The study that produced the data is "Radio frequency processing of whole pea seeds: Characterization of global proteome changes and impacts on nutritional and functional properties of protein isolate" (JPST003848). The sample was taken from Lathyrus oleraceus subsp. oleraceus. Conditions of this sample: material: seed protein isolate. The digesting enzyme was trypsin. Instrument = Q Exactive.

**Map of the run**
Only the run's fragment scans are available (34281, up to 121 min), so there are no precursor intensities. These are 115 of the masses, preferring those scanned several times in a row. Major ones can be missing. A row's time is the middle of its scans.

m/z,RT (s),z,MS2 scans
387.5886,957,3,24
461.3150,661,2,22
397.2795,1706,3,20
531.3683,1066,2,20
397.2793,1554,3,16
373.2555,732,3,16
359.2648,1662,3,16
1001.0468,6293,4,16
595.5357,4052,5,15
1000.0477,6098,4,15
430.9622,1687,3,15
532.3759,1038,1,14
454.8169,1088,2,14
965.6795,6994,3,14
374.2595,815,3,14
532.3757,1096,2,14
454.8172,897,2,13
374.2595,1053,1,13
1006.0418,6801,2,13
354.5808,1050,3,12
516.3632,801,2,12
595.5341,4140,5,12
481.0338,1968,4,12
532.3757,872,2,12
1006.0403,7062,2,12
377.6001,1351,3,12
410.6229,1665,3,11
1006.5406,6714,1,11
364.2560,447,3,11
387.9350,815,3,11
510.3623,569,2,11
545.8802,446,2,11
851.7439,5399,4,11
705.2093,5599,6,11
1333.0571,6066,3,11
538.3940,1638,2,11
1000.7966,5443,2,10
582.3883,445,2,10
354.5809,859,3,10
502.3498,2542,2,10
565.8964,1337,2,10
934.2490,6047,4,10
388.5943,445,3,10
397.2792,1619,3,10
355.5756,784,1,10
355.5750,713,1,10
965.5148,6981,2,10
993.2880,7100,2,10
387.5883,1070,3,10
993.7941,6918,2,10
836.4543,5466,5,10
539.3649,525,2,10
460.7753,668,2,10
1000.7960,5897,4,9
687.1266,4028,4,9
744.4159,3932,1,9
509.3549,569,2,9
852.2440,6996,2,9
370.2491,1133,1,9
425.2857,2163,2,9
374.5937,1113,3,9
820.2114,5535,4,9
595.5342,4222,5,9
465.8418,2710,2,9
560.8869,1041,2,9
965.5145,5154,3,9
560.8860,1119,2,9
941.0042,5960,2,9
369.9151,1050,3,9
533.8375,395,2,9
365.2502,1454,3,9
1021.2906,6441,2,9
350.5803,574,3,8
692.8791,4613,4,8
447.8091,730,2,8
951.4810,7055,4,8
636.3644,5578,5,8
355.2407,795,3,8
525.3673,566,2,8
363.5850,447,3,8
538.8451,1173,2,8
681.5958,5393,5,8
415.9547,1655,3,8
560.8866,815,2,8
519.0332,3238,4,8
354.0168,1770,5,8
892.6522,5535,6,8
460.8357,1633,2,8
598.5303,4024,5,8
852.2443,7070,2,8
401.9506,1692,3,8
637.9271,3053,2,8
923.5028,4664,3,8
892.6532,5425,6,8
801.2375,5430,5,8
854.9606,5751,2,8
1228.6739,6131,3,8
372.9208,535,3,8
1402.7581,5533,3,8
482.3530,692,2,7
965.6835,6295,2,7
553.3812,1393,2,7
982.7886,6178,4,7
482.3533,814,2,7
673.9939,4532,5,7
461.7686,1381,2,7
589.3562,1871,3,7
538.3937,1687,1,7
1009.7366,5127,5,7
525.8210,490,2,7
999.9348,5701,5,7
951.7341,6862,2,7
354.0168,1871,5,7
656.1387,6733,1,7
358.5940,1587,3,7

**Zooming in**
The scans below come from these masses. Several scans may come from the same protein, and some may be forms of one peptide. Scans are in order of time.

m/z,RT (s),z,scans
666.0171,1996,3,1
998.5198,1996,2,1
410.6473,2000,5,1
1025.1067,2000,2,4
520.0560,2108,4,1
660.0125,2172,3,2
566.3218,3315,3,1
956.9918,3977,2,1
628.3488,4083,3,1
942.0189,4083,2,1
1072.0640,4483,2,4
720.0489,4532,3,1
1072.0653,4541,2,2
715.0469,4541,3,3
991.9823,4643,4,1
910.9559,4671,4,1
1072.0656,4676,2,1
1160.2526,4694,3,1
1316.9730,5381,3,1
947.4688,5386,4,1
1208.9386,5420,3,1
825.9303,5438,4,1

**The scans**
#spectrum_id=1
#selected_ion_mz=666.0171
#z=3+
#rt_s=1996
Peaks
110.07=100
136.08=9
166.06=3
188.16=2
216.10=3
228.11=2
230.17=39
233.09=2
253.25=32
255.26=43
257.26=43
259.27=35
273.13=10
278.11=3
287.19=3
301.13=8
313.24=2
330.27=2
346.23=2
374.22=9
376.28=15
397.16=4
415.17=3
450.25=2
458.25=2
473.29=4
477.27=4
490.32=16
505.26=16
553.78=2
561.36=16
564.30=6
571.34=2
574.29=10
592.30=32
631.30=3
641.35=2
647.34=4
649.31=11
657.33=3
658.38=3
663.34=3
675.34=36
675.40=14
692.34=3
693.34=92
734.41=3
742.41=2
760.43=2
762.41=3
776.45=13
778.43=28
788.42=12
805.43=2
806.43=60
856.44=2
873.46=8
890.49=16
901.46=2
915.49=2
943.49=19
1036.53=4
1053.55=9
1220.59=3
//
Peptide call: [TMT6plex]-GSMSTIHYNTNANK[TMT6plex] (99%)
Source protein: p54 protein (p54, O49927)
Peaks accounted for: 376.28 -> y1 +K[TMT6plex], 490.32 -> y2 +N, 561.36 -> y3 +A, 675.40 -> y4 +N, 776.45 -> y5 +T, 890.49 -> y6 +N, 1053.55 -> y7 +Y, 287.19 -> b1 +[TMT6plex]-G, 374.22 -> b2 +S, 505.26 -> b3 +M, 592.30 -> b4 +S, 693.34 -> b5 +T, 806.43 -> b6 +I, 943.49 -> b7 +H, 553.78 -> b8++ +Y, 1220.59 -> b9 +N, 473.29 -> y2-NH3, 658.38 -> y4-NH3, 873.46 -> y6-NH3, 1036.53 -> y7-NH3, 574.29 -> b4-H2O, 675.34 -> b5-H2O, 788.42 -> b6-H2O, 346.23 -> a2, 477.27 -> a3, 564.30 -> a4, 778.43 -> a6, 915.49 -> a7, 216.10 -> internal NT, 273.13 -> internal HY-CO, 278.11 -> internal YN, 301.13 -> internal HY, 415.17 -> internal HYN, 110.07 -> H immonium, 136.08 -> Y immonium, 230.17 -> cleaved tag

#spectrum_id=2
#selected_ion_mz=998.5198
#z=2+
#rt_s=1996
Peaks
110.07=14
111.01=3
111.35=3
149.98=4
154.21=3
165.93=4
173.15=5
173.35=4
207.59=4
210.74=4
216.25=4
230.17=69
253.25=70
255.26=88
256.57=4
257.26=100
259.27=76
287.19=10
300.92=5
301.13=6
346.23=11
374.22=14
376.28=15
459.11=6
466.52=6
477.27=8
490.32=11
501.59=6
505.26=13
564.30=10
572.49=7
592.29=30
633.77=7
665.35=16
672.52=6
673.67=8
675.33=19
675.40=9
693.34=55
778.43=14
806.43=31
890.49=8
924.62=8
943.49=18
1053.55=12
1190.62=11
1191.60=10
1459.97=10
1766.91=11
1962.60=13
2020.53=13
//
The same neutral mass as scan 1, at another charge and at about the same time. Shared peaks include scan 1's b5, b6, b7, y1, y2, y4, y6 and y7.
Peptide call: [TMT6plex]-GSMSTIHYNTNANK[TMT6plex] (99%)
Source protein: p54 protein (p54, O49927)
Peaks accounted for: 376.28 -> y1 +K[TMT6plex], 490.32 -> y2 +N, 675.40 -> y4 +NA, 890.49 -> y6 +NT, 1053.55 -> y7 +Y, 1190.62 -> y8 +H, 287.19 -> b1 +[TMT6plex]-G, 374.22 -> b2 +S, 505.26 -> b3 +M, 592.29 -> b4 +S, 693.34 -> b5 +T, 806.43 -> b6 +I, 943.49 -> b7 +H, 675.33 -> b5-H2O, 346.23 -> a2, 477.27 -> a3, 564.30 -> a4, 665.35 -> a5, 778.43 -> a6, 110.07 -> H immonium, 230.17 -> cleaved tag

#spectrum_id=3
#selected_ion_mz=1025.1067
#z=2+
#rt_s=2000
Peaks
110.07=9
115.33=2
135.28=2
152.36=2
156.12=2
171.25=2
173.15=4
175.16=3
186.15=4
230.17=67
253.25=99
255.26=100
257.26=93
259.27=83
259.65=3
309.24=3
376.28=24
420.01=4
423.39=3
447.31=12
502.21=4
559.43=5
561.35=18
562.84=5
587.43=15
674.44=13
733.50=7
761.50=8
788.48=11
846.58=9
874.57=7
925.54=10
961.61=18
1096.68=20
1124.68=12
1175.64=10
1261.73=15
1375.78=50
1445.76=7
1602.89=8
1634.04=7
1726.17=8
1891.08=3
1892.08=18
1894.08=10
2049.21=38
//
Peptide call: [TMT6plex]-K[TMT6plex]SSISYHNINAK[TMT6plex] (99%)
Source protein: p54 protein (p54, O49927)
Peaks accounted for: 376.28 -> y1 +K[TMT6plex], 447.31 -> y2 +A, 561.35 -> y3 +N, 674.44 -> y4 +I, 788.48 -> y5 +N, 925.54 -> y6 +H, 1175.64 -> y8 +SY, 587.43 -> b1 +[TMT6plex]-K[TMT6plex], 761.50 -> b3 +SS, 874.57 -> b4 +I, 961.61 -> b5 +S, 1124.68 -> b6 +Y, 562.84 -> b6++, 1261.73 -> b7 +H, 1375.78 -> b8 +N, 1602.89 -> b10 +IN, 1445.76 -> y11-NH3, 559.43 -> a1, 733.50 -> a3, 846.58 -> a4, 1096.68 -> a6, 2049.21 -> precursor, 502.21 -> internal SYHN, 110.07 -> H immonium, 230.17 -> cleaved tag

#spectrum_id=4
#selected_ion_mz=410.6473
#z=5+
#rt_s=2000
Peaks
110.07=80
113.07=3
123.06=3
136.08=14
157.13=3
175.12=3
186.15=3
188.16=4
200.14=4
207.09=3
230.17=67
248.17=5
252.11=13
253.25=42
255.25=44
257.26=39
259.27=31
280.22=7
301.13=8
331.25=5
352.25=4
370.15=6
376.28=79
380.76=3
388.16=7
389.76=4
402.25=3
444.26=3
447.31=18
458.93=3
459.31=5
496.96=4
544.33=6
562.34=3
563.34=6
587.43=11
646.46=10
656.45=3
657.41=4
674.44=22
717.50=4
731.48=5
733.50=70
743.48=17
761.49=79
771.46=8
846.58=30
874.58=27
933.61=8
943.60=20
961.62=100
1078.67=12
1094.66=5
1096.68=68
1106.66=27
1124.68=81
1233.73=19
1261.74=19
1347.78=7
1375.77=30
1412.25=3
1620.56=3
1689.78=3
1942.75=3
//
Same neutral mass as scan 3, at another charge and at about the same time. The peaks in common include that scan's b4, b5, b6, b7, b8, y1, y2 and y4.
Peptide call: [TMT6plex]-K[TMT6plex]SSISYHNINAK[TMT6plex] (99%)
Source protein: p54 protein (p54, O49927)
Peaks accounted for: 376.28 -> y1 +K[TMT6plex], 447.31 -> y2 +A, 674.44 -> y4 +IN, 587.43 -> b1 +[TMT6plex]-K[TMT6plex], 761.49 -> b3 +SS, 874.58 -> b4 +I, 961.62 -> b5 +S, 1124.68 -> b6 +Y, 1261.74 -> b7 +H, 1375.77 -> b8 +N, 496.96 -> b9+++ +I, 544.33 -> y3-NH3, 657.41 -> y4-NH3, 771.46 -> y5-NH3, 656.45 -> b2-H2O, 743.48 -> b3-H2O, 943.60 -> b5-H2O, 1106.66 -> b6-H2O, 646.46 -> a2, 733.50 -> a3, 846.58 -> a4, 933.61 -> a5, 1096.68 -> a6, 1233.73 -> a7, 1347.78 -> a8, 252.11 -> internal HN, 301.13 -> internal YH, 370.15 -> internal SYH-H2O, 388.16 -> internal SYH, 110.07 -> H immonium, 136.08 -> Y immonium, 230.17 -> cleaved tag

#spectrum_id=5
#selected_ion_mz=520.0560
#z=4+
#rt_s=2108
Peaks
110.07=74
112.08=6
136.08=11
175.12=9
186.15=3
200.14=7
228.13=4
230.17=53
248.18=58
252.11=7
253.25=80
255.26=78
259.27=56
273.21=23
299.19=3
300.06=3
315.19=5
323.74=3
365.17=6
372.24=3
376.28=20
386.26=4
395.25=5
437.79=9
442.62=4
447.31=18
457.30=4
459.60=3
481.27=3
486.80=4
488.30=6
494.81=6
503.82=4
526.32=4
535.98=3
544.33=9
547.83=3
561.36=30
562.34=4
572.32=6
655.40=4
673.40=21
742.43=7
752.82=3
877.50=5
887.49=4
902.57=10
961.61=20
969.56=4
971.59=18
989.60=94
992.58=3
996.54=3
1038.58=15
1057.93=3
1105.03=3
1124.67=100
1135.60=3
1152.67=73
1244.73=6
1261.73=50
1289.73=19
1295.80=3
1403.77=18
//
Relative to scan 4, this peptide measures about 27.99 Da heavier. Shared peaks include scan 4's y1 and y2. Shifted by that mass: scan 4's b4 to 902.57, b5 to 989.60, b6 to 1152.67, b7 to 1289.73, b8 to 1403.77.
Peptide call: [TMT6plex]-K[TMT6plex]S[Formyl]SISYHNINAK[TMT6plex] (75%) / [TMT6plex]-K[TMT6plex]SS[Formyl]ISYHNINAK[TMT6plex] (10%)
Source protein: p54 protein (p54, O49927)
Fragments explained for the leading candidate: 376.28 -> y1 +K[TMT6plex], 447.31 -> y2 +A, 561.36 -> y3 +N, 395.25 -> b3++ +[TMT6plex]-K[TMT6plex]S[Formyl]S, 902.57 -> b4 +I, 989.60 -> b5 +S, 1152.67 -> b6 +Y, 1289.73 -> b7 +H, 1403.77 -> b8 +N, 544.33 -> y3-NH3, 971.59 -> b5-H2O, 961.61 -> a5, 1124.67 -> a6, 1261.73 -> a7, 110.07 -> H immonium, 136.08 -> Y immonium, 230.17 -> cleaved tag

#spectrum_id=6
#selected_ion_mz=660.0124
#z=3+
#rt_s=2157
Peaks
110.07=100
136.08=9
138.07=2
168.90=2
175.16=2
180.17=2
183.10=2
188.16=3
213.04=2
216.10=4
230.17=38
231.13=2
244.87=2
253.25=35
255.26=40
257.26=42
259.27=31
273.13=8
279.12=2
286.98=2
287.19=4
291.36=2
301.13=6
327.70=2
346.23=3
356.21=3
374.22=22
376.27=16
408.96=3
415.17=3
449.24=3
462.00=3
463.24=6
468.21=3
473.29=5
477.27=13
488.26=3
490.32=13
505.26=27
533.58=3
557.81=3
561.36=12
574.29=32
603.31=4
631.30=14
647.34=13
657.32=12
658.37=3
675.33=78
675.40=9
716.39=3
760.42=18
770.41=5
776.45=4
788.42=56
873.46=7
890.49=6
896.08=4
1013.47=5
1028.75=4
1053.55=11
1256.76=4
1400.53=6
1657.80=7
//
Against scan 2, the neutral mass is about 18.01 Da lighter. Recurring here: scan 2's b1, b2, b3, y1, y2, y4, y6 and y7. Moved by the same mass: that scan's b4 to 574.29, b5 to 675.33, b6 to 788.42.
Peptide call: [TMT6plex]-GSMS[Dehydrated]TIHYNTNANK[TMT6plex] (75%) / [TMT6plex]-GSMST[Dehydrated]IHYNTNANK[TMT6plex] (15%)
Source protein: p54 protein (p54, O49927)
Fragments explained for the leading candidate: 376.27 -> y1 +K[TMT6plex], 490.32 -> y2 +N, 561.36 -> y3 +A, 675.40 -> y4 +N, 776.45 -> y5 +T, 890.49 -> y6 +N, 1053.55 -> y7 +Y, 287.19 -> b1 +[TMT6plex]-G, 374.22 -> b2 +S, 505.26 -> b3 +M, 574.29 -> b4 +S[Dehydrated], 675.33 -> b5 +T, 788.42 -> b6 +I, 463.24 -> b7++ +H, 473.29 -> y2-NH3, 658.37 -> y4-NH3, 873.46 -> y6-NH3, 356.21 -> b2-H2O, 657.32 -> b5-H2O, 770.41 -> b6-H2O, 346.23 -> a2, 477.27 -> a3, 647.34 -> a5, 760.42 -> a6, 216.10 -> internal NT, 273.13 -> internal HY-CO, 301.13 -> internal HY, 415.17 -> internal HYN, 110.07 -> H immonium, 136.08 -> Y immonium, 230.17 -> cleaved tag

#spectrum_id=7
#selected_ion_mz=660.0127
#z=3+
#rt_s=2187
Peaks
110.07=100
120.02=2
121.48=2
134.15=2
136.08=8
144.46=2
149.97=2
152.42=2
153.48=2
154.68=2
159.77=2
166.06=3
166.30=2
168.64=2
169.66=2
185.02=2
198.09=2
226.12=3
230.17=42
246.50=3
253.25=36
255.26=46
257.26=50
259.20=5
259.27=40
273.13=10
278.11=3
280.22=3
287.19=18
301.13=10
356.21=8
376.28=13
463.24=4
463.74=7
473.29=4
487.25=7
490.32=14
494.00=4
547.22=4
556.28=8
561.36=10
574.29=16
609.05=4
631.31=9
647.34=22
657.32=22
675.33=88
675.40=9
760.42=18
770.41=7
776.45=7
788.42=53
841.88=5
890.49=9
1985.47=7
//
Relative to scan 2, the neutral mass is about 18.01 Da lighter. Recurring here: scan 2's b1, y1, y2, y4 and y6. Shifted by that mass: that scan's b2 to 356.21, b3 to 487.25, b4 to 574.29, b5 to 675.33, b6 to 788.42.
Peptide call: [TMT6plex]-GS[Dehydrated]MSTIHYNTNANK[TMT6plex] (85%) / [TMT6plex]-GSMS[Dehydrated]TIHYNTNANK[TMT6plex] (5%)
Source protein: p54 protein (p54, O49927)
Fragments explained for the leading candidate: 376.28 -> y1 +K[TMT6plex], 490.32 -> y2 +N, 561.36 -> y3 +A, 675.40 -> y4 +N, 776.45 -> y5 +T, 890.49 -> y6 +N, 287.19 -> b1 +[TMT6plex]-G, 356.21 -> b2 +S[Dehydrated], 487.25 -> b3 +M, 574.29 -> b4 +S, 675.33 -> b5 +T, 788.42 -> b6 +I, 463.24 -> b7++ +H, 473.29 -> y2-NH3, 556.28 -> b4-H2O, 657.32 -> b5-H2O, 770.41 -> b6-H2O, 259.20 -> a1, 647.34 -> a5, 760.42 -> a6, 273.13 -> internal HY-CO, 278.11 -> internal YN, 301.13 -> internal HY, 110.07 -> H immonium, 136.08 -> Y immonium, 230.17 -> cleaved tag

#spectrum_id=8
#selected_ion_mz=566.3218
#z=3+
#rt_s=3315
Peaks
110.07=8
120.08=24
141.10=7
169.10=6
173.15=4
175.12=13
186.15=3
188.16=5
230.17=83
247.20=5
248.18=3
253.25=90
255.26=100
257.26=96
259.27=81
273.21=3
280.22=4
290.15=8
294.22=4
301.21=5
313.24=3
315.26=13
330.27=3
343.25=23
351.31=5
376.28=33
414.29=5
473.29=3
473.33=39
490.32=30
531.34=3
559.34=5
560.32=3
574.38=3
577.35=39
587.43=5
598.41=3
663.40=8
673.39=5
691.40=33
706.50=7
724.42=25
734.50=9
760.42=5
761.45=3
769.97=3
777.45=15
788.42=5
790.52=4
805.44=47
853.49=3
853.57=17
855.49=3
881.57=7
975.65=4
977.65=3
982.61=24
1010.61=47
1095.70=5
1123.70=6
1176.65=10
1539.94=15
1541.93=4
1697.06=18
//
Peptide call: [TMT6plex]-IFSNNPAFSNK[TMT6plex] (99%)
Source protein: p54 protein (p54, O49927)
Peaks accounted for: 376.28 -> y1 +K[TMT6plex], 724.42 -> y4 +FSN, 343.25 -> b1 +[TMT6plex]-I, 490.32 -> b2 +F, 577.35 -> b3 +S, 691.40 -> b4 +N, 805.44 -> b5 +N, 473.29 -> y2-NH3, 777.45 -> y5-H2O, 559.34 -> b3-H2O, 673.39 -> b4-H2O, 788.42 -> b5-NH3, 315.26 -> a1, 663.40 -> a4, 560.32 -> precursor-H2O+++, 120.08 -> F immonium, 230.17 -> cleaved tag

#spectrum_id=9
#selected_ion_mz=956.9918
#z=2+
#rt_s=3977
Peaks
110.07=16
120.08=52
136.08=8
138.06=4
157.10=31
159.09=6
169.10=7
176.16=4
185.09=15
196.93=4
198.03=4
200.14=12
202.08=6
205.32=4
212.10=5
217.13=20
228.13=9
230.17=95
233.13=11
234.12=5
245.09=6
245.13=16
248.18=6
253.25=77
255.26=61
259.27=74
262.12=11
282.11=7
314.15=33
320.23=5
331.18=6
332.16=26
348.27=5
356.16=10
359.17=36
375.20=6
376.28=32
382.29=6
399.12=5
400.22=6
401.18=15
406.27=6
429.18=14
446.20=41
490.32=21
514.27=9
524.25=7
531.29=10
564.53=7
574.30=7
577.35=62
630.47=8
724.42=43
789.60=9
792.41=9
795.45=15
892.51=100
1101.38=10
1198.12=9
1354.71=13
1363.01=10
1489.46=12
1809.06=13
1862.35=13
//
Peptide call: SPFNIFSNNPAFSNK[TMT6plex] (99%)
Source protein: p54 protein (p54, O49927)
Peaks accounted for: 376.28 -> y1 +K[TMT6plex], 490.32 -> y2 +N, 577.35 -> y3 +S, 724.42 -> y4 +F, 795.45 -> y5 +A, 892.51 -> y6 +P, 185.09 -> b2 +SP, 332.16 -> b3 +F, 446.20 -> b4 +N, 314.15 -> b3-H2O, 429.18 -> b4-NH3, 157.10 -> a2, 169.10 -> internal PA, 200.14 -> internal NI-CO, 202.08 -> internal SN, 212.10 -> internal NP, 217.13 -> internal PF-CO, 228.13 -> internal NI, 234.12 -> internal FN-CO, 245.13 -> internal PF, 262.12 -> internal FN, 359.17 -> internal PFN, 375.20 -> internal FNI, 120.08 -> F immonium, 230.17 -> cleaved tag

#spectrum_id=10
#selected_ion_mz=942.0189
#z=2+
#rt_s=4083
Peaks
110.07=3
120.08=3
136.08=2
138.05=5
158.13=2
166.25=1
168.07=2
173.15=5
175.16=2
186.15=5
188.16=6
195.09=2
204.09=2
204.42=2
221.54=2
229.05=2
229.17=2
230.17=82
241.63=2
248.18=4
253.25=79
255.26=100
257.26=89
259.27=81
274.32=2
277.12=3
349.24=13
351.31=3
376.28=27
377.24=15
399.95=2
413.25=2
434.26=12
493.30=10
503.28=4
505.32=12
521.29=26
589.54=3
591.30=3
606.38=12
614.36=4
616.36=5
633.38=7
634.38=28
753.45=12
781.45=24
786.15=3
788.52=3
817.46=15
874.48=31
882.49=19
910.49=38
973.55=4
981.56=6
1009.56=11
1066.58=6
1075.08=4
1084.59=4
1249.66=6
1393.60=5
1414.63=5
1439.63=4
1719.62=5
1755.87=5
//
Peptide call: [TMT6plex]-FGSLFEVGPSQEK[TMT6plex] (99%)
Source protein: p54 protein (p54, O49927)
Peaks accounted for: 376.28 -> y1 +K[TMT6plex], 505.32 -> y2 +E, 633.38 -> y3 +Q, 817.46 -> y5 +PS, 874.48 -> y6 +G, 973.55 -> y7 +V, 1249.66 -> y9 +FE, 377.24 -> b1 +[TMT6plex]-F, 434.26 -> b2 +G, 521.29 -> b3 +S, 634.38 -> b4 +L, 781.45 -> b5 +F, 910.49 -> b6 +E, 1009.56 -> b7 +V, 1066.58 -> b8 +G, 1084.59 -> y8-H2O, 503.28 -> b3-H2O, 349.24 -> a1, 493.30 -> a3, 606.38 -> a4, 753.45 -> a5, 882.49 -> a6, 981.56 -> a7, 120.08 -> F immonium, 230.17 -> cleaved tag

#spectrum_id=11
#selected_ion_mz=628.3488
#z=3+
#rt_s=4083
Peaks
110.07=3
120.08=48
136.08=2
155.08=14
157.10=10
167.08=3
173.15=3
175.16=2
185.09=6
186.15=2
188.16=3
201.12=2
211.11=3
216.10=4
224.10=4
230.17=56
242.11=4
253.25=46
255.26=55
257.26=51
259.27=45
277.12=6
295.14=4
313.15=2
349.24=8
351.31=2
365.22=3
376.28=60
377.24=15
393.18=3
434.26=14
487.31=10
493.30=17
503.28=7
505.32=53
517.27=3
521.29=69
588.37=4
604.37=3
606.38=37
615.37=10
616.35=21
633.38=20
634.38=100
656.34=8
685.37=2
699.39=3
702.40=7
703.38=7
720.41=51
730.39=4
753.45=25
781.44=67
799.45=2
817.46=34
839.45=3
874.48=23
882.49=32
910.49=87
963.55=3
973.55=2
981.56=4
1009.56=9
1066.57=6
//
The same neutral mass as scan 10, in a different charge state and at about the same time. Recurring here: that scan's b7, b8, y1, y2, y3, y5, y6 and y7.
Peptide call: [TMT6plex]-FGSLFEVGPSQEK[TMT6plex] (99%)
Source protein: p54 protein (p54, O49927)
Peaks accounted for: 376.28 -> y1 +K[TMT6plex], 505.32 -> y2 +E, 633.38 -> y3 +Q, 720.41 -> y4 +S, 817.46 -> y5 +P, 874.48 -> y6 +G, 973.55 -> y7 +V, 377.24 -> b1 +[TMT6plex]-F, 434.26 -> b2 +G, 521.29 -> b3 +S, 634.38 -> b4 +L, 781.44 -> b5 +F, 910.49 -> b6 +E, 1009.56 -> b7 +V, 1066.57 -> b8 +G, 487.31 -> y2-H2O, 615.37 -> y3-H2O, 616.35 -> y3-NH3, 702.40 -> y4-H2O, 703.38 -> y4-NH3, 799.45 -> y5-H2O, 503.28 -> b3-H2O, 349.24 -> a1, 493.30 -> a3, 606.38 -> a4, 753.45 -> a5, 882.49 -> a6, 981.56 -> a7, 155.08 -> internal GP, 157.10 -> internal VG, 167.08 -> internal PS-H2O, 185.09 -> internal PS, 201.12 -> internal SL, 216.10 -> internal SQ, 224.10 -> internal GPS-H2O, 242.11 -> internal GPS, 277.12 -> internal FE, 295.14 -> internal PSQ-H2O, 313.15 -> internal PSQ, 120.08 -> F immonium, 230.17 -> cleaved tag

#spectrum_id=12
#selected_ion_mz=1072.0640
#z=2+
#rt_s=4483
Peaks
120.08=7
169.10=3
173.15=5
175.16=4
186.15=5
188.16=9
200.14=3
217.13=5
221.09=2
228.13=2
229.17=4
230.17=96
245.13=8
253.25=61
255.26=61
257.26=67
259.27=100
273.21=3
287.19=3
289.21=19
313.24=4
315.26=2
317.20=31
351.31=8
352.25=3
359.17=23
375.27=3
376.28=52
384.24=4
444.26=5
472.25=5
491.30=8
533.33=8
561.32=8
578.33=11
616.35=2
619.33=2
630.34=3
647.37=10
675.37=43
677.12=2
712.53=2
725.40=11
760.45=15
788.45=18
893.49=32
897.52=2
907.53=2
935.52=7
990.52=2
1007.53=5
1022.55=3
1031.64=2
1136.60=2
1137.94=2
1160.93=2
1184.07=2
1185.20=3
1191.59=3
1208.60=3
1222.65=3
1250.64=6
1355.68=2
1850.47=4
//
Peptide call: [TMT6plex]-SPFNIFSNNPAFSN[Deamidated]K[TMT6plex] (99%)
Source protein: p54 protein (p54, O49927)
Peaks accounted for: 376.28 -> y1 +K[TMT6plex], 491.30 -> y2 +N[Deamidated], 578.33 -> y3 +S, 725.40 -> y4 +F, 893.49 -> y6 +PA, 1007.53 -> y7 +N, 1208.60 -> y9 +SN, 1355.68 -> y10 +F, 317.20 -> b1 +[TMT6plex]-S, 561.32 -> b3 +PF, 675.37 -> b4 +N, 788.45 -> b5 +I, 935.52 -> b6 +F, 1022.55 -> b7 +S, 1136.60 -> b8 +N, 1250.64 -> b9 +N, 990.52 -> y7-NH3, 1191.59 -> y9-NH3, 289.21 -> a1, 533.33 -> a3, 647.37 -> a4, 760.45 -> a5, 907.53 -> a6, 1222.65 -> a9, 359.17 -> internal PFN, 472.25 -> internal PFNI, 619.33 -> internal PFNIF, 120.08 -> F immonium, 230.17 -> cleaved tag

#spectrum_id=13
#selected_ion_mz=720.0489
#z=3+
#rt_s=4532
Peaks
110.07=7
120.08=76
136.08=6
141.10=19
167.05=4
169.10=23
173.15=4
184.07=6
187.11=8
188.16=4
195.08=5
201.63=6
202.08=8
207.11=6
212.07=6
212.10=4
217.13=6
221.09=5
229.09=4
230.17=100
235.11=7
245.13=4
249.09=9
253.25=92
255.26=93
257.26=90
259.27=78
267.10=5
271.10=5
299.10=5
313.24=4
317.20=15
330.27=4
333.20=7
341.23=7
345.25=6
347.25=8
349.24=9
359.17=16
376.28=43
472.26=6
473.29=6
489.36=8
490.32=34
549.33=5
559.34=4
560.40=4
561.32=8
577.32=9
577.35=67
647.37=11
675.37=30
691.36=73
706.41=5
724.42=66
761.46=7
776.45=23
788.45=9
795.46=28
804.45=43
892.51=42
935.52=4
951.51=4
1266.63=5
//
Against scan 9, the neutral mass is about 245.16 Da heavier. Shared peaks include scan 9's y1, y2, y3, y4, y5 and y6. Shifted by that mass: that scan's b3 to 577.32, b4 to 691.36.
Peptide call: [TMT6plex]-SP[Oxidation]FNIFSNNPAFSNK[TMT6plex] (70%)
Source protein: p54 protein (p54, O49927), if the peptide is right
Peaks accounted for: 376.28 -> y1 +K[TMT6plex], 490.32 -> y2 +N, 577.35 -> y3 +S, 724.42 -> y4 +F, 795.46 -> y5 +A, 892.51 -> y6 +P, 317.20 -> b1 +[TMT6plex]-S, 577.32 -> b3 +P[Oxidation]F, 691.36 -> b4 +N, 804.45 -> b5 +I, 951.51 -> b6 +F, 1266.63 -> b9 +SNN, 473.29 -> y2-NH3, 559.34 -> y3-H2O, 706.41 -> y4-H2O, 549.33 -> a3, 776.45 -> a5, 120.08 -> F immonium, 230.17 -> cleaved tag

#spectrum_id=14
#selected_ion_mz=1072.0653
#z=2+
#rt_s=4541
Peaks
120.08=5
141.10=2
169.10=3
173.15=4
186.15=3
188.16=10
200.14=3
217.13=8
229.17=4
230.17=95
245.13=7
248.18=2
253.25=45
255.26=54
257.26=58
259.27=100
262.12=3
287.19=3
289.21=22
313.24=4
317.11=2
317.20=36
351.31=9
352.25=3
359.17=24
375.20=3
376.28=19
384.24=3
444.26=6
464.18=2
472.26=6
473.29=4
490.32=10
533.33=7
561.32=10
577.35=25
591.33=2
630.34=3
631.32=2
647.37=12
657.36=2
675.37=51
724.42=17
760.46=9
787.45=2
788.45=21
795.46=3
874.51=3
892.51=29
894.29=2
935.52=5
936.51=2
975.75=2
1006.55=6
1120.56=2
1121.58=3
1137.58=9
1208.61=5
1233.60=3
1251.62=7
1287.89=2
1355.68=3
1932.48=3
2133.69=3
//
The same precursor as scan 12. A modification may sit on another residue here, which would move the fragments between the two sites. Shared peaks include scan 12's b1, b3, b4, b5, b6, y1, y9 and y10.
Peptide call: [TMT6plex]-SPFNIFSN[Deamidated]NPAFSNK[TMT6plex] (99%)
Source protein: p54 protein (p54, O49927)
Peaks accounted for: 376.28 -> y1 +K[TMT6plex], 490.32 -> y2 +N, 577.35 -> y3 +S, 724.42 -> y4 +F, 795.46 -> y5 +A, 892.51 -> y6 +P, 1006.55 -> y7 +N, 1121.58 -> y8 +N[Deamidated], 1208.61 -> y9 +S, 1355.68 -> y10 +F, 317.20 -> b1 +[TMT6plex]-S, 561.32 -> b3 +PF, 675.37 -> b4 +N, 788.45 -> b5 +I, 935.52 -> b6 +F, 1137.58 -> b8 +SN[Deamidated], 1251.62 -> b9 +N, 473.29 -> y2-NH3, 874.51 -> y6-H2O, 657.36 -> b4-H2O, 1233.60 -> b9-H2O, 289.21 -> a1, 533.33 -> a3, 647.37 -> a4, 760.46 -> a5, 317.11 -> internal SN[Deamidated]N, 359.17 -> internal PFN, 375.20 -> internal FNI, 464.18 -> internal FSN[Deamidated]N, 472.26 -> internal PFNI, 120.08 -> F immonium, 230.17 -> cleaved tag

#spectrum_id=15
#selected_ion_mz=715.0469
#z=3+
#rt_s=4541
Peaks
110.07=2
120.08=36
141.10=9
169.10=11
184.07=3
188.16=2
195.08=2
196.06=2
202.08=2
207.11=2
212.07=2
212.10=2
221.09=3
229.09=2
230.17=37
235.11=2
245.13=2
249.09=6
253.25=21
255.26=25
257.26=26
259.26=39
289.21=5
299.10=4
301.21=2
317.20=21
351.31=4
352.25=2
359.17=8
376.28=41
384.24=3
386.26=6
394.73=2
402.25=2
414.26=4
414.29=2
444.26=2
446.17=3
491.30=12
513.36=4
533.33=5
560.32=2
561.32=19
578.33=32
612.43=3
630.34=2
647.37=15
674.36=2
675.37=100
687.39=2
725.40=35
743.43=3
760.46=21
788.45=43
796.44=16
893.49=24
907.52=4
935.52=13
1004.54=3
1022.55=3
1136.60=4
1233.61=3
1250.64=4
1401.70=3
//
Same neutral mass as scan 14, at another charge and at about the same time. A modification may sit on another residue here, which would move the fragments between the two sites. Recurring here: scan 14's b1, b3, b4, b5, b6 and y1.
Peptide call: [TMT6plex]-SPFNIFSNNPAFSN[Deamidated]K[TMT6plex] (99%)
Source protein: p54 protein (p54, O49927)
Peaks accounted for: 376.28 -> y1 +K[TMT6plex], 491.30 -> y2 +N[Deamidated], 578.33 -> y3 +S, 725.40 -> y4 +F, 796.44 -> y5 +A, 893.49 -> y6 +P, 317.20 -> b1 +[TMT6plex]-S, 414.26 -> b2 +P, 561.32 -> b3 +F, 675.37 -> b4 +N, 788.45 -> b5 +I, 935.52 -> b6 +F, 1022.55 -> b7 +S, 1136.60 -> b8 +N, 1250.64 -> b9 +N, 560.32 -> y3-H2O, 1004.54 -> b7-H2O, 1233.61 -> b9-NH3, 1401.70 -> b11-NH3, 289.21 -> a1, 386.26 -> a2, 533.33 -> a3, 647.37 -> a4, 760.46 -> a5, 907.52 -> a6, 141.10 -> internal PA-CO, 169.10 -> internal PA, 184.07 -> internal SN-H2O, 202.08 -> internal SN, 207.11 -> internal FS-CO, 212.10 -> internal NP, 229.09 -> internal NN, 235.11 -> internal FS, 245.13 -> internal PF, 359.17 -> internal PFN, 120.08 -> F immonium, 230.17 -> cleaved tag

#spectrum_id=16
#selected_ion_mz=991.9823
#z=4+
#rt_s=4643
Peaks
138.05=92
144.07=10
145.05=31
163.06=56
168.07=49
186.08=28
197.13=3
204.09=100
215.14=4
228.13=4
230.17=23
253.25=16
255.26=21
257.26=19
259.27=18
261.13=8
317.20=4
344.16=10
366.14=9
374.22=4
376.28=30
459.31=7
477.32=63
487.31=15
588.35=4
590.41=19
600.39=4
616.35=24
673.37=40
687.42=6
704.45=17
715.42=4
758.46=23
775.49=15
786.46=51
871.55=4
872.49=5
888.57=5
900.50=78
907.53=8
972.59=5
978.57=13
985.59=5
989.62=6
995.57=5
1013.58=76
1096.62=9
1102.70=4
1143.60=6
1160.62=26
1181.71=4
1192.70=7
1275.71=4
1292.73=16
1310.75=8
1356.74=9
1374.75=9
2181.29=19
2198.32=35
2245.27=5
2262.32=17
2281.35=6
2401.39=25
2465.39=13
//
Peptide call: [TMT6plex]-SGLEGLNLM[Oxidation]LTLAN[Glycan:HexNAc2Hex8]ITK[TMT6plex] (90%)
Source protein: p54 protein (p54, O49927)
Peaks accounted for: 376.28 -> y1 +K[TMT6plex], 477.32 -> y2 +T, 590.41 -> y3 +I, 704.45 -> y4 +N, 775.49 -> y5 +A, 888.57 -> y6 +L, 989.62 -> y7 +T, 1102.70 -> y8 +L, 317.20 -> b1 +[TMT6plex]-S, 374.22 -> b2 +G, 487.31 -> b3 +L, 616.35 -> b4 +E, 673.37 -> b5 +G, 786.46 -> b6 +L, 900.50 -> b7 +N, 1013.58 -> b8 +L, 1160.62 -> b9 +M[Oxidation], 1374.75 -> b11 +LT, 687.42 -> y4-NH3, 758.46 -> y5-NH3, 871.55 -> y6-NH3, 972.59 -> y7-NH3, 995.57 -> b8-H2O, 1096.62 -> b9-CH4SO, 1143.60 -> b9-NH3, 1310.75 -> b11-CH4SO, 1356.74 -> b11-H2O, 459.31 -> a3, 588.35 -> a4, 985.59 -> a8, 138.05 -> oxonium HexNAc fragment, 144.07 -> oxonium HexNAc fragment, 168.07 -> oxonium HexNAc-2H2O, 186.08 -> oxonium HexNAc-H2O, 204.09 -> oxonium HexNAc, 366.14 -> oxonium HexHexNAc, 2262.32 -> Y0, 2465.39 -> Y1, 197.13 -> internal LT-H2O, 215.14 -> internal LT, 228.13 -> internal LN, 261.13 -> internal LM[Oxidation], 230.17 -> cleaved tag

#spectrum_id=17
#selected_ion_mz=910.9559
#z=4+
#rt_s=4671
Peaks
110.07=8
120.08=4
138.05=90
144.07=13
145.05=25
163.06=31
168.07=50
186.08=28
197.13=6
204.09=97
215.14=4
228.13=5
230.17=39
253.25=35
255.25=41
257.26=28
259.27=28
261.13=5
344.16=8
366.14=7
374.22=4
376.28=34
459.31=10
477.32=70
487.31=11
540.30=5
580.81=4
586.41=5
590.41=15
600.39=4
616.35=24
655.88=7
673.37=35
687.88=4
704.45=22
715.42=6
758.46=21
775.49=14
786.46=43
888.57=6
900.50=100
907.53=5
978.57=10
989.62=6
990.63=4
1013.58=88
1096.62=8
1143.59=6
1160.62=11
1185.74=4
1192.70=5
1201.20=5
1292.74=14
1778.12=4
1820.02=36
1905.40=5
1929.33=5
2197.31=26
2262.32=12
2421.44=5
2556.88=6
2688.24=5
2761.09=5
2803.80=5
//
Peptide call: unassigned

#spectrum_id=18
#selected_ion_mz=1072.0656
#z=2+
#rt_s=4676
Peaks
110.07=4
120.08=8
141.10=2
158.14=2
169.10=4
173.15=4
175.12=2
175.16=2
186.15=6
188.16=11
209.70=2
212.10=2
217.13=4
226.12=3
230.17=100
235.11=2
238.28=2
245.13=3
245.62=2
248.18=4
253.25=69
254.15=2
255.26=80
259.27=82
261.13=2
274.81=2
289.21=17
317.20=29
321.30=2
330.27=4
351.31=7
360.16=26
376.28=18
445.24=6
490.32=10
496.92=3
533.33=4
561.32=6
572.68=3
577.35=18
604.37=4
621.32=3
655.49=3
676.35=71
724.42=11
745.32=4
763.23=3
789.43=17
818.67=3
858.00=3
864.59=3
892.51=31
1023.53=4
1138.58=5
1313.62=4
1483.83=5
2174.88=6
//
Same precursor as scan 14, but 2 min later. A modification may sit on another residue here, which would move the fragments between the two sites. Recurring here: that scan's b1, b3, y1, y2, y3, y4 and y6.
Peptide call: [TMT6plex]-SPFN[Deamidated]IFSNNPAFSNK[TMT6plex] (99%)
Source protein: p54 protein (p54, O49927)
Peaks accounted for: 376.28 -> y1 +K[TMT6plex], 490.32 -> y2 +N, 577.35 -> y3 +S, 724.42 -> y4 +F, 892.51 -> y6 +PA, 317.20 -> b1 +[TMT6plex]-S, 561.32 -> b3 +PF, 676.35 -> b4 +N[Deamidated], 789.43 -> b5 +I, 1023.53 -> b7 +FS, 289.21 -> a1, 533.33 -> a3, 360.16 -> internal PFN[Deamidated], 120.08 -> F immonium, 230.17 -> cleaved tag

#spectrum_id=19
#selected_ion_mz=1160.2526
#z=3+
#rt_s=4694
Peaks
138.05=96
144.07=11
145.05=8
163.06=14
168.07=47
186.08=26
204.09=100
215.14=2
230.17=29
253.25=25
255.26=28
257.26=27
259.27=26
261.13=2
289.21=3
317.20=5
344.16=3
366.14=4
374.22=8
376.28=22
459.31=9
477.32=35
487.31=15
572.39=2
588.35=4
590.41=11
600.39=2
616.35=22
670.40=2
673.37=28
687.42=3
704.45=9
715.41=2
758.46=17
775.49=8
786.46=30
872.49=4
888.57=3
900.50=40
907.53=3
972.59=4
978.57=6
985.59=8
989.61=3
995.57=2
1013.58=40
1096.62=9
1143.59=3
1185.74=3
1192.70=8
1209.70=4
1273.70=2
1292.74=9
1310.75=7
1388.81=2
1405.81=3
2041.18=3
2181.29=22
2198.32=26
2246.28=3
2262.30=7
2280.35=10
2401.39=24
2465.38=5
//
Peptide call: [TMT6plex]-SGLEGLNLM[Oxidation]LTLAN[Glycan:HexNAc2Hex5]ITK[TMT6plex] (90%)
Source protein: p54 protein (p54, O49927)
Peaks accounted for: 376.28 -> y1 +K[TMT6plex], 477.32 -> y2 +T, 590.41 -> y3 +I, 704.45 -> y4 +N, 775.49 -> y5 +A, 888.57 -> y6 +L, 989.61 -> y7 +T, 317.20 -> b1 +[TMT6plex]-S, 374.22 -> b2 +G, 487.31 -> b3 +L, 616.35 -> b4 +E, 673.37 -> b5 +G, 786.46 -> b6 +L, 900.50 -> b7 +N, 1013.58 -> b8 +L, 1273.70 -> b10 +M[Oxidation]L, 572.39 -> y3-H2O, 687.42 -> y4-NH3, 758.46 -> y5-NH3, 972.59 -> y7-NH3, 1185.74 -> y9-CH4SO, 995.57 -> b8-H2O, 1096.62 -> b9-CH4SO, 1143.59 -> b9-NH3, 1209.70 -> b10-CH4SO, 1310.75 -> b11-CH4SO, 289.21 -> a1, 459.31 -> a3, 588.35 -> a4, 985.59 -> a8, 138.05 -> oxonium HexNAc fragment, 144.07 -> oxonium HexNAc fragment, 168.07 -> oxonium HexNAc-2H2O, 186.08 -> oxonium HexNAc-H2O, 204.09 -> oxonium HexNAc, 366.14 -> oxonium HexHexNAc, 2262.30 -> Y0, 2465.38 -> Y1, 215.14 -> internal LT, 261.13 -> internal LM[Oxidation], 230.17 -> cleaved tag

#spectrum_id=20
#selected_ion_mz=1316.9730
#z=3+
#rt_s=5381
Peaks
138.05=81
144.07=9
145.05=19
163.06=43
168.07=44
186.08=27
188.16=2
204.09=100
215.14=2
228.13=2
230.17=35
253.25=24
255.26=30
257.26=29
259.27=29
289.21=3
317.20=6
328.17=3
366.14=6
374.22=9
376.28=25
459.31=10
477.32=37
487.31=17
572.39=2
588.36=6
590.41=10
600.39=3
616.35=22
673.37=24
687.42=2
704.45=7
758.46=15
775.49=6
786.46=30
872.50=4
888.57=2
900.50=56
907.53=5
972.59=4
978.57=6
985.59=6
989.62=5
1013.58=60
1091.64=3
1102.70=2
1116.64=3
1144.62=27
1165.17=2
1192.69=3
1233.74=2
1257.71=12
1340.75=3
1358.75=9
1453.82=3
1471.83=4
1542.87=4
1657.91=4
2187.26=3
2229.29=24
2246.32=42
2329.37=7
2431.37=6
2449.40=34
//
Peptide call: [TMT6plex]-SGLEGLNLMLTLAN[Glycan:HexNAc2Hex8]ITK[TMT6plex] (90%)
Source protein: p54 protein (p54, O49927)
Peaks accounted for: 376.28 -> y1 +K[TMT6plex], 477.32 -> y2 +T, 590.41 -> y3 +I, 704.45 -> y4 +N, 775.49 -> y5 +A, 888.57 -> y6 +L, 989.62 -> y7 +T, 1102.70 -> y8 +L, 1233.74 -> y9 +M, 317.20 -> b1 +[TMT6plex]-S, 374.22 -> b2 +G, 487.31 -> b3 +L, 616.35 -> b4 +E, 673.37 -> b5 +G, 786.46 -> b6 +L, 900.50 -> b7 +N, 1013.58 -> b8 +L, 1144.62 -> b9 +M, 1257.71 -> b10 +L, 1358.75 -> b11 +T, 1471.83 -> b12 +L, 1542.87 -> b13 +A, 572.39 -> y3-H2O, 687.42 -> y4-NH3, 758.46 -> y5-NH3, 972.59 -> y7-NH3, 1340.75 -> b11-H2O, 1453.82 -> b12-H2O, 289.21 -> a1, 459.31 -> a3, 588.36 -> a4, 872.50 -> a7, 985.59 -> a8, 138.05 -> oxonium HexNAc fragment, 144.07 -> oxonium HexNAc fragment, 168.07 -> oxonium HexNAc-2H2O, 186.08 -> oxonium HexNAc-H2O, 204.09 -> oxonium HexNAc, 366.14 -> oxonium HexHexNAc, 2246.32 -> Y0, 2449.40 -> Y1, 215.14 -> internal LT, 228.13 -> internal LN, 230.17 -> cleaved tag

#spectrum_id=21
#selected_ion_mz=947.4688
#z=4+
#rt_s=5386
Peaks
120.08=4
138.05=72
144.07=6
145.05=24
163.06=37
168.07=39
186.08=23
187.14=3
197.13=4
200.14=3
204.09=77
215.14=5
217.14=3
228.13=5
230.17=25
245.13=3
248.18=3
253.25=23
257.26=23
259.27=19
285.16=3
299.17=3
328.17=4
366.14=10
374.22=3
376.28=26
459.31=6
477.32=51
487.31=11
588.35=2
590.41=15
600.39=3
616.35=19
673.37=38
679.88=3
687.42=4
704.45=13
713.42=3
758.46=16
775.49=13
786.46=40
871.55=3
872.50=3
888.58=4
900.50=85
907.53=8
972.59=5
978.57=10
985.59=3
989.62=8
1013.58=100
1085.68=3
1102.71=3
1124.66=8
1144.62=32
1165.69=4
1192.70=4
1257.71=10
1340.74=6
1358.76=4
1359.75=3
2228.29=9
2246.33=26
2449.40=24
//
Peptide call: [TMT6plex]-SGLEGLNLMLTLAN[Glycan:HexNAc2Hex7]ITK[TMT6plex] (90%)
Source protein: p54 protein (p54, O49927)
Peaks accounted for: 376.28 -> y1 +K[TMT6plex], 477.32 -> y2 +T, 590.41 -> y3 +I, 704.45 -> y4 +N, 775.49 -> y5 +A, 888.58 -> y6 +L, 989.62 -> y7 +T, 1102.71 -> y8 +L, 374.22 -> b2 +[TMT6plex]-SG, 487.31 -> b3 +L, 616.35 -> b4 +E, 673.37 -> b5 +G, 786.46 -> b6 +L, 900.50 -> b7 +N, 1013.58 -> b8 +L, 1144.62 -> b9 +M, 1257.71 -> b10 +L, 1358.76 -> b11 +T, 687.42 -> y4-NH3, 758.46 -> y5-NH3, 871.55 -> y6-NH3, 972.59 -> y7-NH3, 1085.68 -> y8-NH3, 1340.74 -> b11-H2O, 459.31 -> a3, 588.35 -> a4, 985.59 -> a8, 138.05 -> oxonium HexNAc fragment, 144.07 -> oxonium HexNAc fragment, 168.07 -> oxonium HexNAc-2H2O, 186.08 -> oxonium HexNAc-H2O, 204.09 -> oxonium HexNAc, 366.14 -> oxonium HexHexNAc, 2246.33 -> Y0, 2449.40 -> Y1, 187.14 -> internal LT-CO, 197.13 -> internal LT-H2O, 200.14 -> internal LN-CO, 215.14 -> internal LT, 217.14 -> internal LM-CO, 228.13 -> internal LN, 245.13 -> internal LM, 285.16 -> internal GLN, 299.17 -> internal LAN, 230.17 -> cleaved tag

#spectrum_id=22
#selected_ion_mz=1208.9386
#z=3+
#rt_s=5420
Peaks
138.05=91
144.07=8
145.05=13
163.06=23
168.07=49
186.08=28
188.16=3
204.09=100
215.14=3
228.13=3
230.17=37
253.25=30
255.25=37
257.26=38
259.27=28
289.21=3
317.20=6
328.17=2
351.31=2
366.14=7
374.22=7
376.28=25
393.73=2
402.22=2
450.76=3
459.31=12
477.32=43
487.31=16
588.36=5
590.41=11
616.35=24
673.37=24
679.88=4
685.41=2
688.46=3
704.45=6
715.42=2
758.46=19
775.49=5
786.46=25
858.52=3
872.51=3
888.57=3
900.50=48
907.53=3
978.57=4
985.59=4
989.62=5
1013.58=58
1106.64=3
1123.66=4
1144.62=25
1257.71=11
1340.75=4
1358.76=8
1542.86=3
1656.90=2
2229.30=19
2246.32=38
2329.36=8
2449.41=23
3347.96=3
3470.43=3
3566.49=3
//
Peptide call: [TMT6plex]-SGLEGLNLMLTLAN[Glycan:HexNAc2Hex6]ITK[TMT6plex] (90%)
Source protein: p54 protein (p54, O49927)
Peaks accounted for: 376.28 -> y1 +K[TMT6plex], 477.32 -> y2 +T, 590.41 -> y3 +I, 704.45 -> y4 +N, 775.49 -> y5 +A, 888.57 -> y6 +L, 989.62 -> y7 +T, 317.20 -> b1 +[TMT6plex]-S, 374.22 -> b2 +G, 487.31 -> b3 +L, 616.35 -> b4 +E, 673.37 -> b5 +G, 786.46 -> b6 +L, 900.50 -> b7 +N, 1013.58 -> b8 +L, 1144.62 -> b9 +M, 1257.71 -> b10 +L, 1358.76 -> b11 +T, 758.46 -> y5-NH3, 1340.75 -> b11-H2O, 289.21 -> a1, 459.31 -> a3, 588.36 -> a4, 872.51 -> a7, 985.59 -> a8, 138.05 -> oxonium HexNAc fragment, 144.07 -> oxonium HexNAc fragment, 168.07 -> oxonium HexNAc-2H2O, 186.08 -> oxonium HexNAc-H2O, 204.09 -> oxonium HexNAc, 366.14 -> oxonium HexHexNAc, 1123.66 -> Y0++, 2246.32 -> Y0, 2449.41 -> Y1, 215.14 -> internal LT, 228.13 -> internal LN, 230.17 -> cleaved tag

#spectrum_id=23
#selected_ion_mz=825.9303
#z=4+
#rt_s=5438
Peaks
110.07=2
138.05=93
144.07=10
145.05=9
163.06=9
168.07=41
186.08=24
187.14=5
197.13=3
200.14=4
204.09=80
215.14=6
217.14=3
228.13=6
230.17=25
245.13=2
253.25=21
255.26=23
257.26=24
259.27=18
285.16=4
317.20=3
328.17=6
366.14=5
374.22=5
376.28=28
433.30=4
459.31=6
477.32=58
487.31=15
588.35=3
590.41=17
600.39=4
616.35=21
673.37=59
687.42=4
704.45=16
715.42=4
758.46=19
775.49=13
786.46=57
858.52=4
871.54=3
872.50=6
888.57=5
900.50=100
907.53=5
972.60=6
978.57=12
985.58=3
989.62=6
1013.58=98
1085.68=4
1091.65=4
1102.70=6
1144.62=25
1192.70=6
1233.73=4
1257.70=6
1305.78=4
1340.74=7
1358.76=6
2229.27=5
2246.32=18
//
Peptide call: no confident match

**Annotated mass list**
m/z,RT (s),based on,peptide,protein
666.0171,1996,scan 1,[TMT6plex]-GSMSTIHYNTNANK[TMT6plex],p54
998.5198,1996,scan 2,[TMT6plex]-GSMSTIHYNTNANK[TMT6plex],p54
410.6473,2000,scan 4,[TMT6plex]-K[TMT6plex]SSISYHNINAK[TMT6plex],p54
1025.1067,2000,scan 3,[TMT6plex]-K[TMT6plex]SSISYHNINAK[TMT6plex],p54
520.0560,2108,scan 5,[TMT6plex]-K[TMT6plex]S[Formyl]SISYHNINAK[TMT6plex] (site uncertain),p54
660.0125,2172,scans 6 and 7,[TMT6plex]-GS[Dehydrated]MSTIHYNTNANK[TMT6plex] (site uncertain),p54
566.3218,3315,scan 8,[TMT6plex]-IFSNNPAFSNK[TMT6plex],p54
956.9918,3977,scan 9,SPFNIFSNNPAFSNK[TMT6plex],p54
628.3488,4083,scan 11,[TMT6plex]-FGSLFEVGPSQEK[TMT6plex],p54
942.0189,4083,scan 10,[TMT6plex]-FGSLFEVGPSQEK[TMT6plex],p54
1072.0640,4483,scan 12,[TMT6plex]-SPFNIFSNNPAFSN[Deamidated]K[TMT6plex],p54
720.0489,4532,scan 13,[TMT6plex]-SP[Oxidation]FNIFSNNPAFSNK[TMT6plex] (uncertain),"p54, if the peptide is right"
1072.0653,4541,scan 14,[TMT6plex]-SPFNIFSN[Deamidated]NPAFSNK[TMT6plex],p54
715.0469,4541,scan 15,[TMT6plex]-SPFNIFSNNPAFSN[Deamidated]K[TMT6plex],p54
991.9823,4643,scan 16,[TMT6plex]-SGLEGLNLM[Oxidation]LTLAN[Glycan:HexNAc2Hex8]ITK[TMT6plex],p54
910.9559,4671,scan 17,no label,-
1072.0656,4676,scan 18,[TMT6plex]-SPFN[Deamidated]IFSNNPAFSNK[TMT6plex],p54
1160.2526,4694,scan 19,[TMT6plex]-SGLEGLNLM[Oxidation]LTLAN[Glycan:HexNAc2Hex5]ITK[TMT6plex],p54
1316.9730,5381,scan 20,[TMT6plex]-SGLEGLNLMLTLAN[Glycan:HexNAc2Hex8]ITK[TMT6plex],p54
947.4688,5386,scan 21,[TMT6plex]-SGLEGLNLMLTLAN[Glycan:HexNAc2Hex7]ITK[TMT6plex],p54
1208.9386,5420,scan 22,[TMT6plex]-SGLEGLNLMLTLAN[Glycan:HexNAc2Hex6]ITK[TMT6plex],p54
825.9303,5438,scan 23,no label,-

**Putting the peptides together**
- Scans 1, 2, 3, 4, 5, 6, 7, 8, 9, 10, 11, 12, 14, 15, 16, 18, 19, 20, 21 and 22: 6 peptides of p54 protein (p54, O49927). These scans cover residues 289-347 and 376-387 of its 483 residues. Scan 13 may belong here too.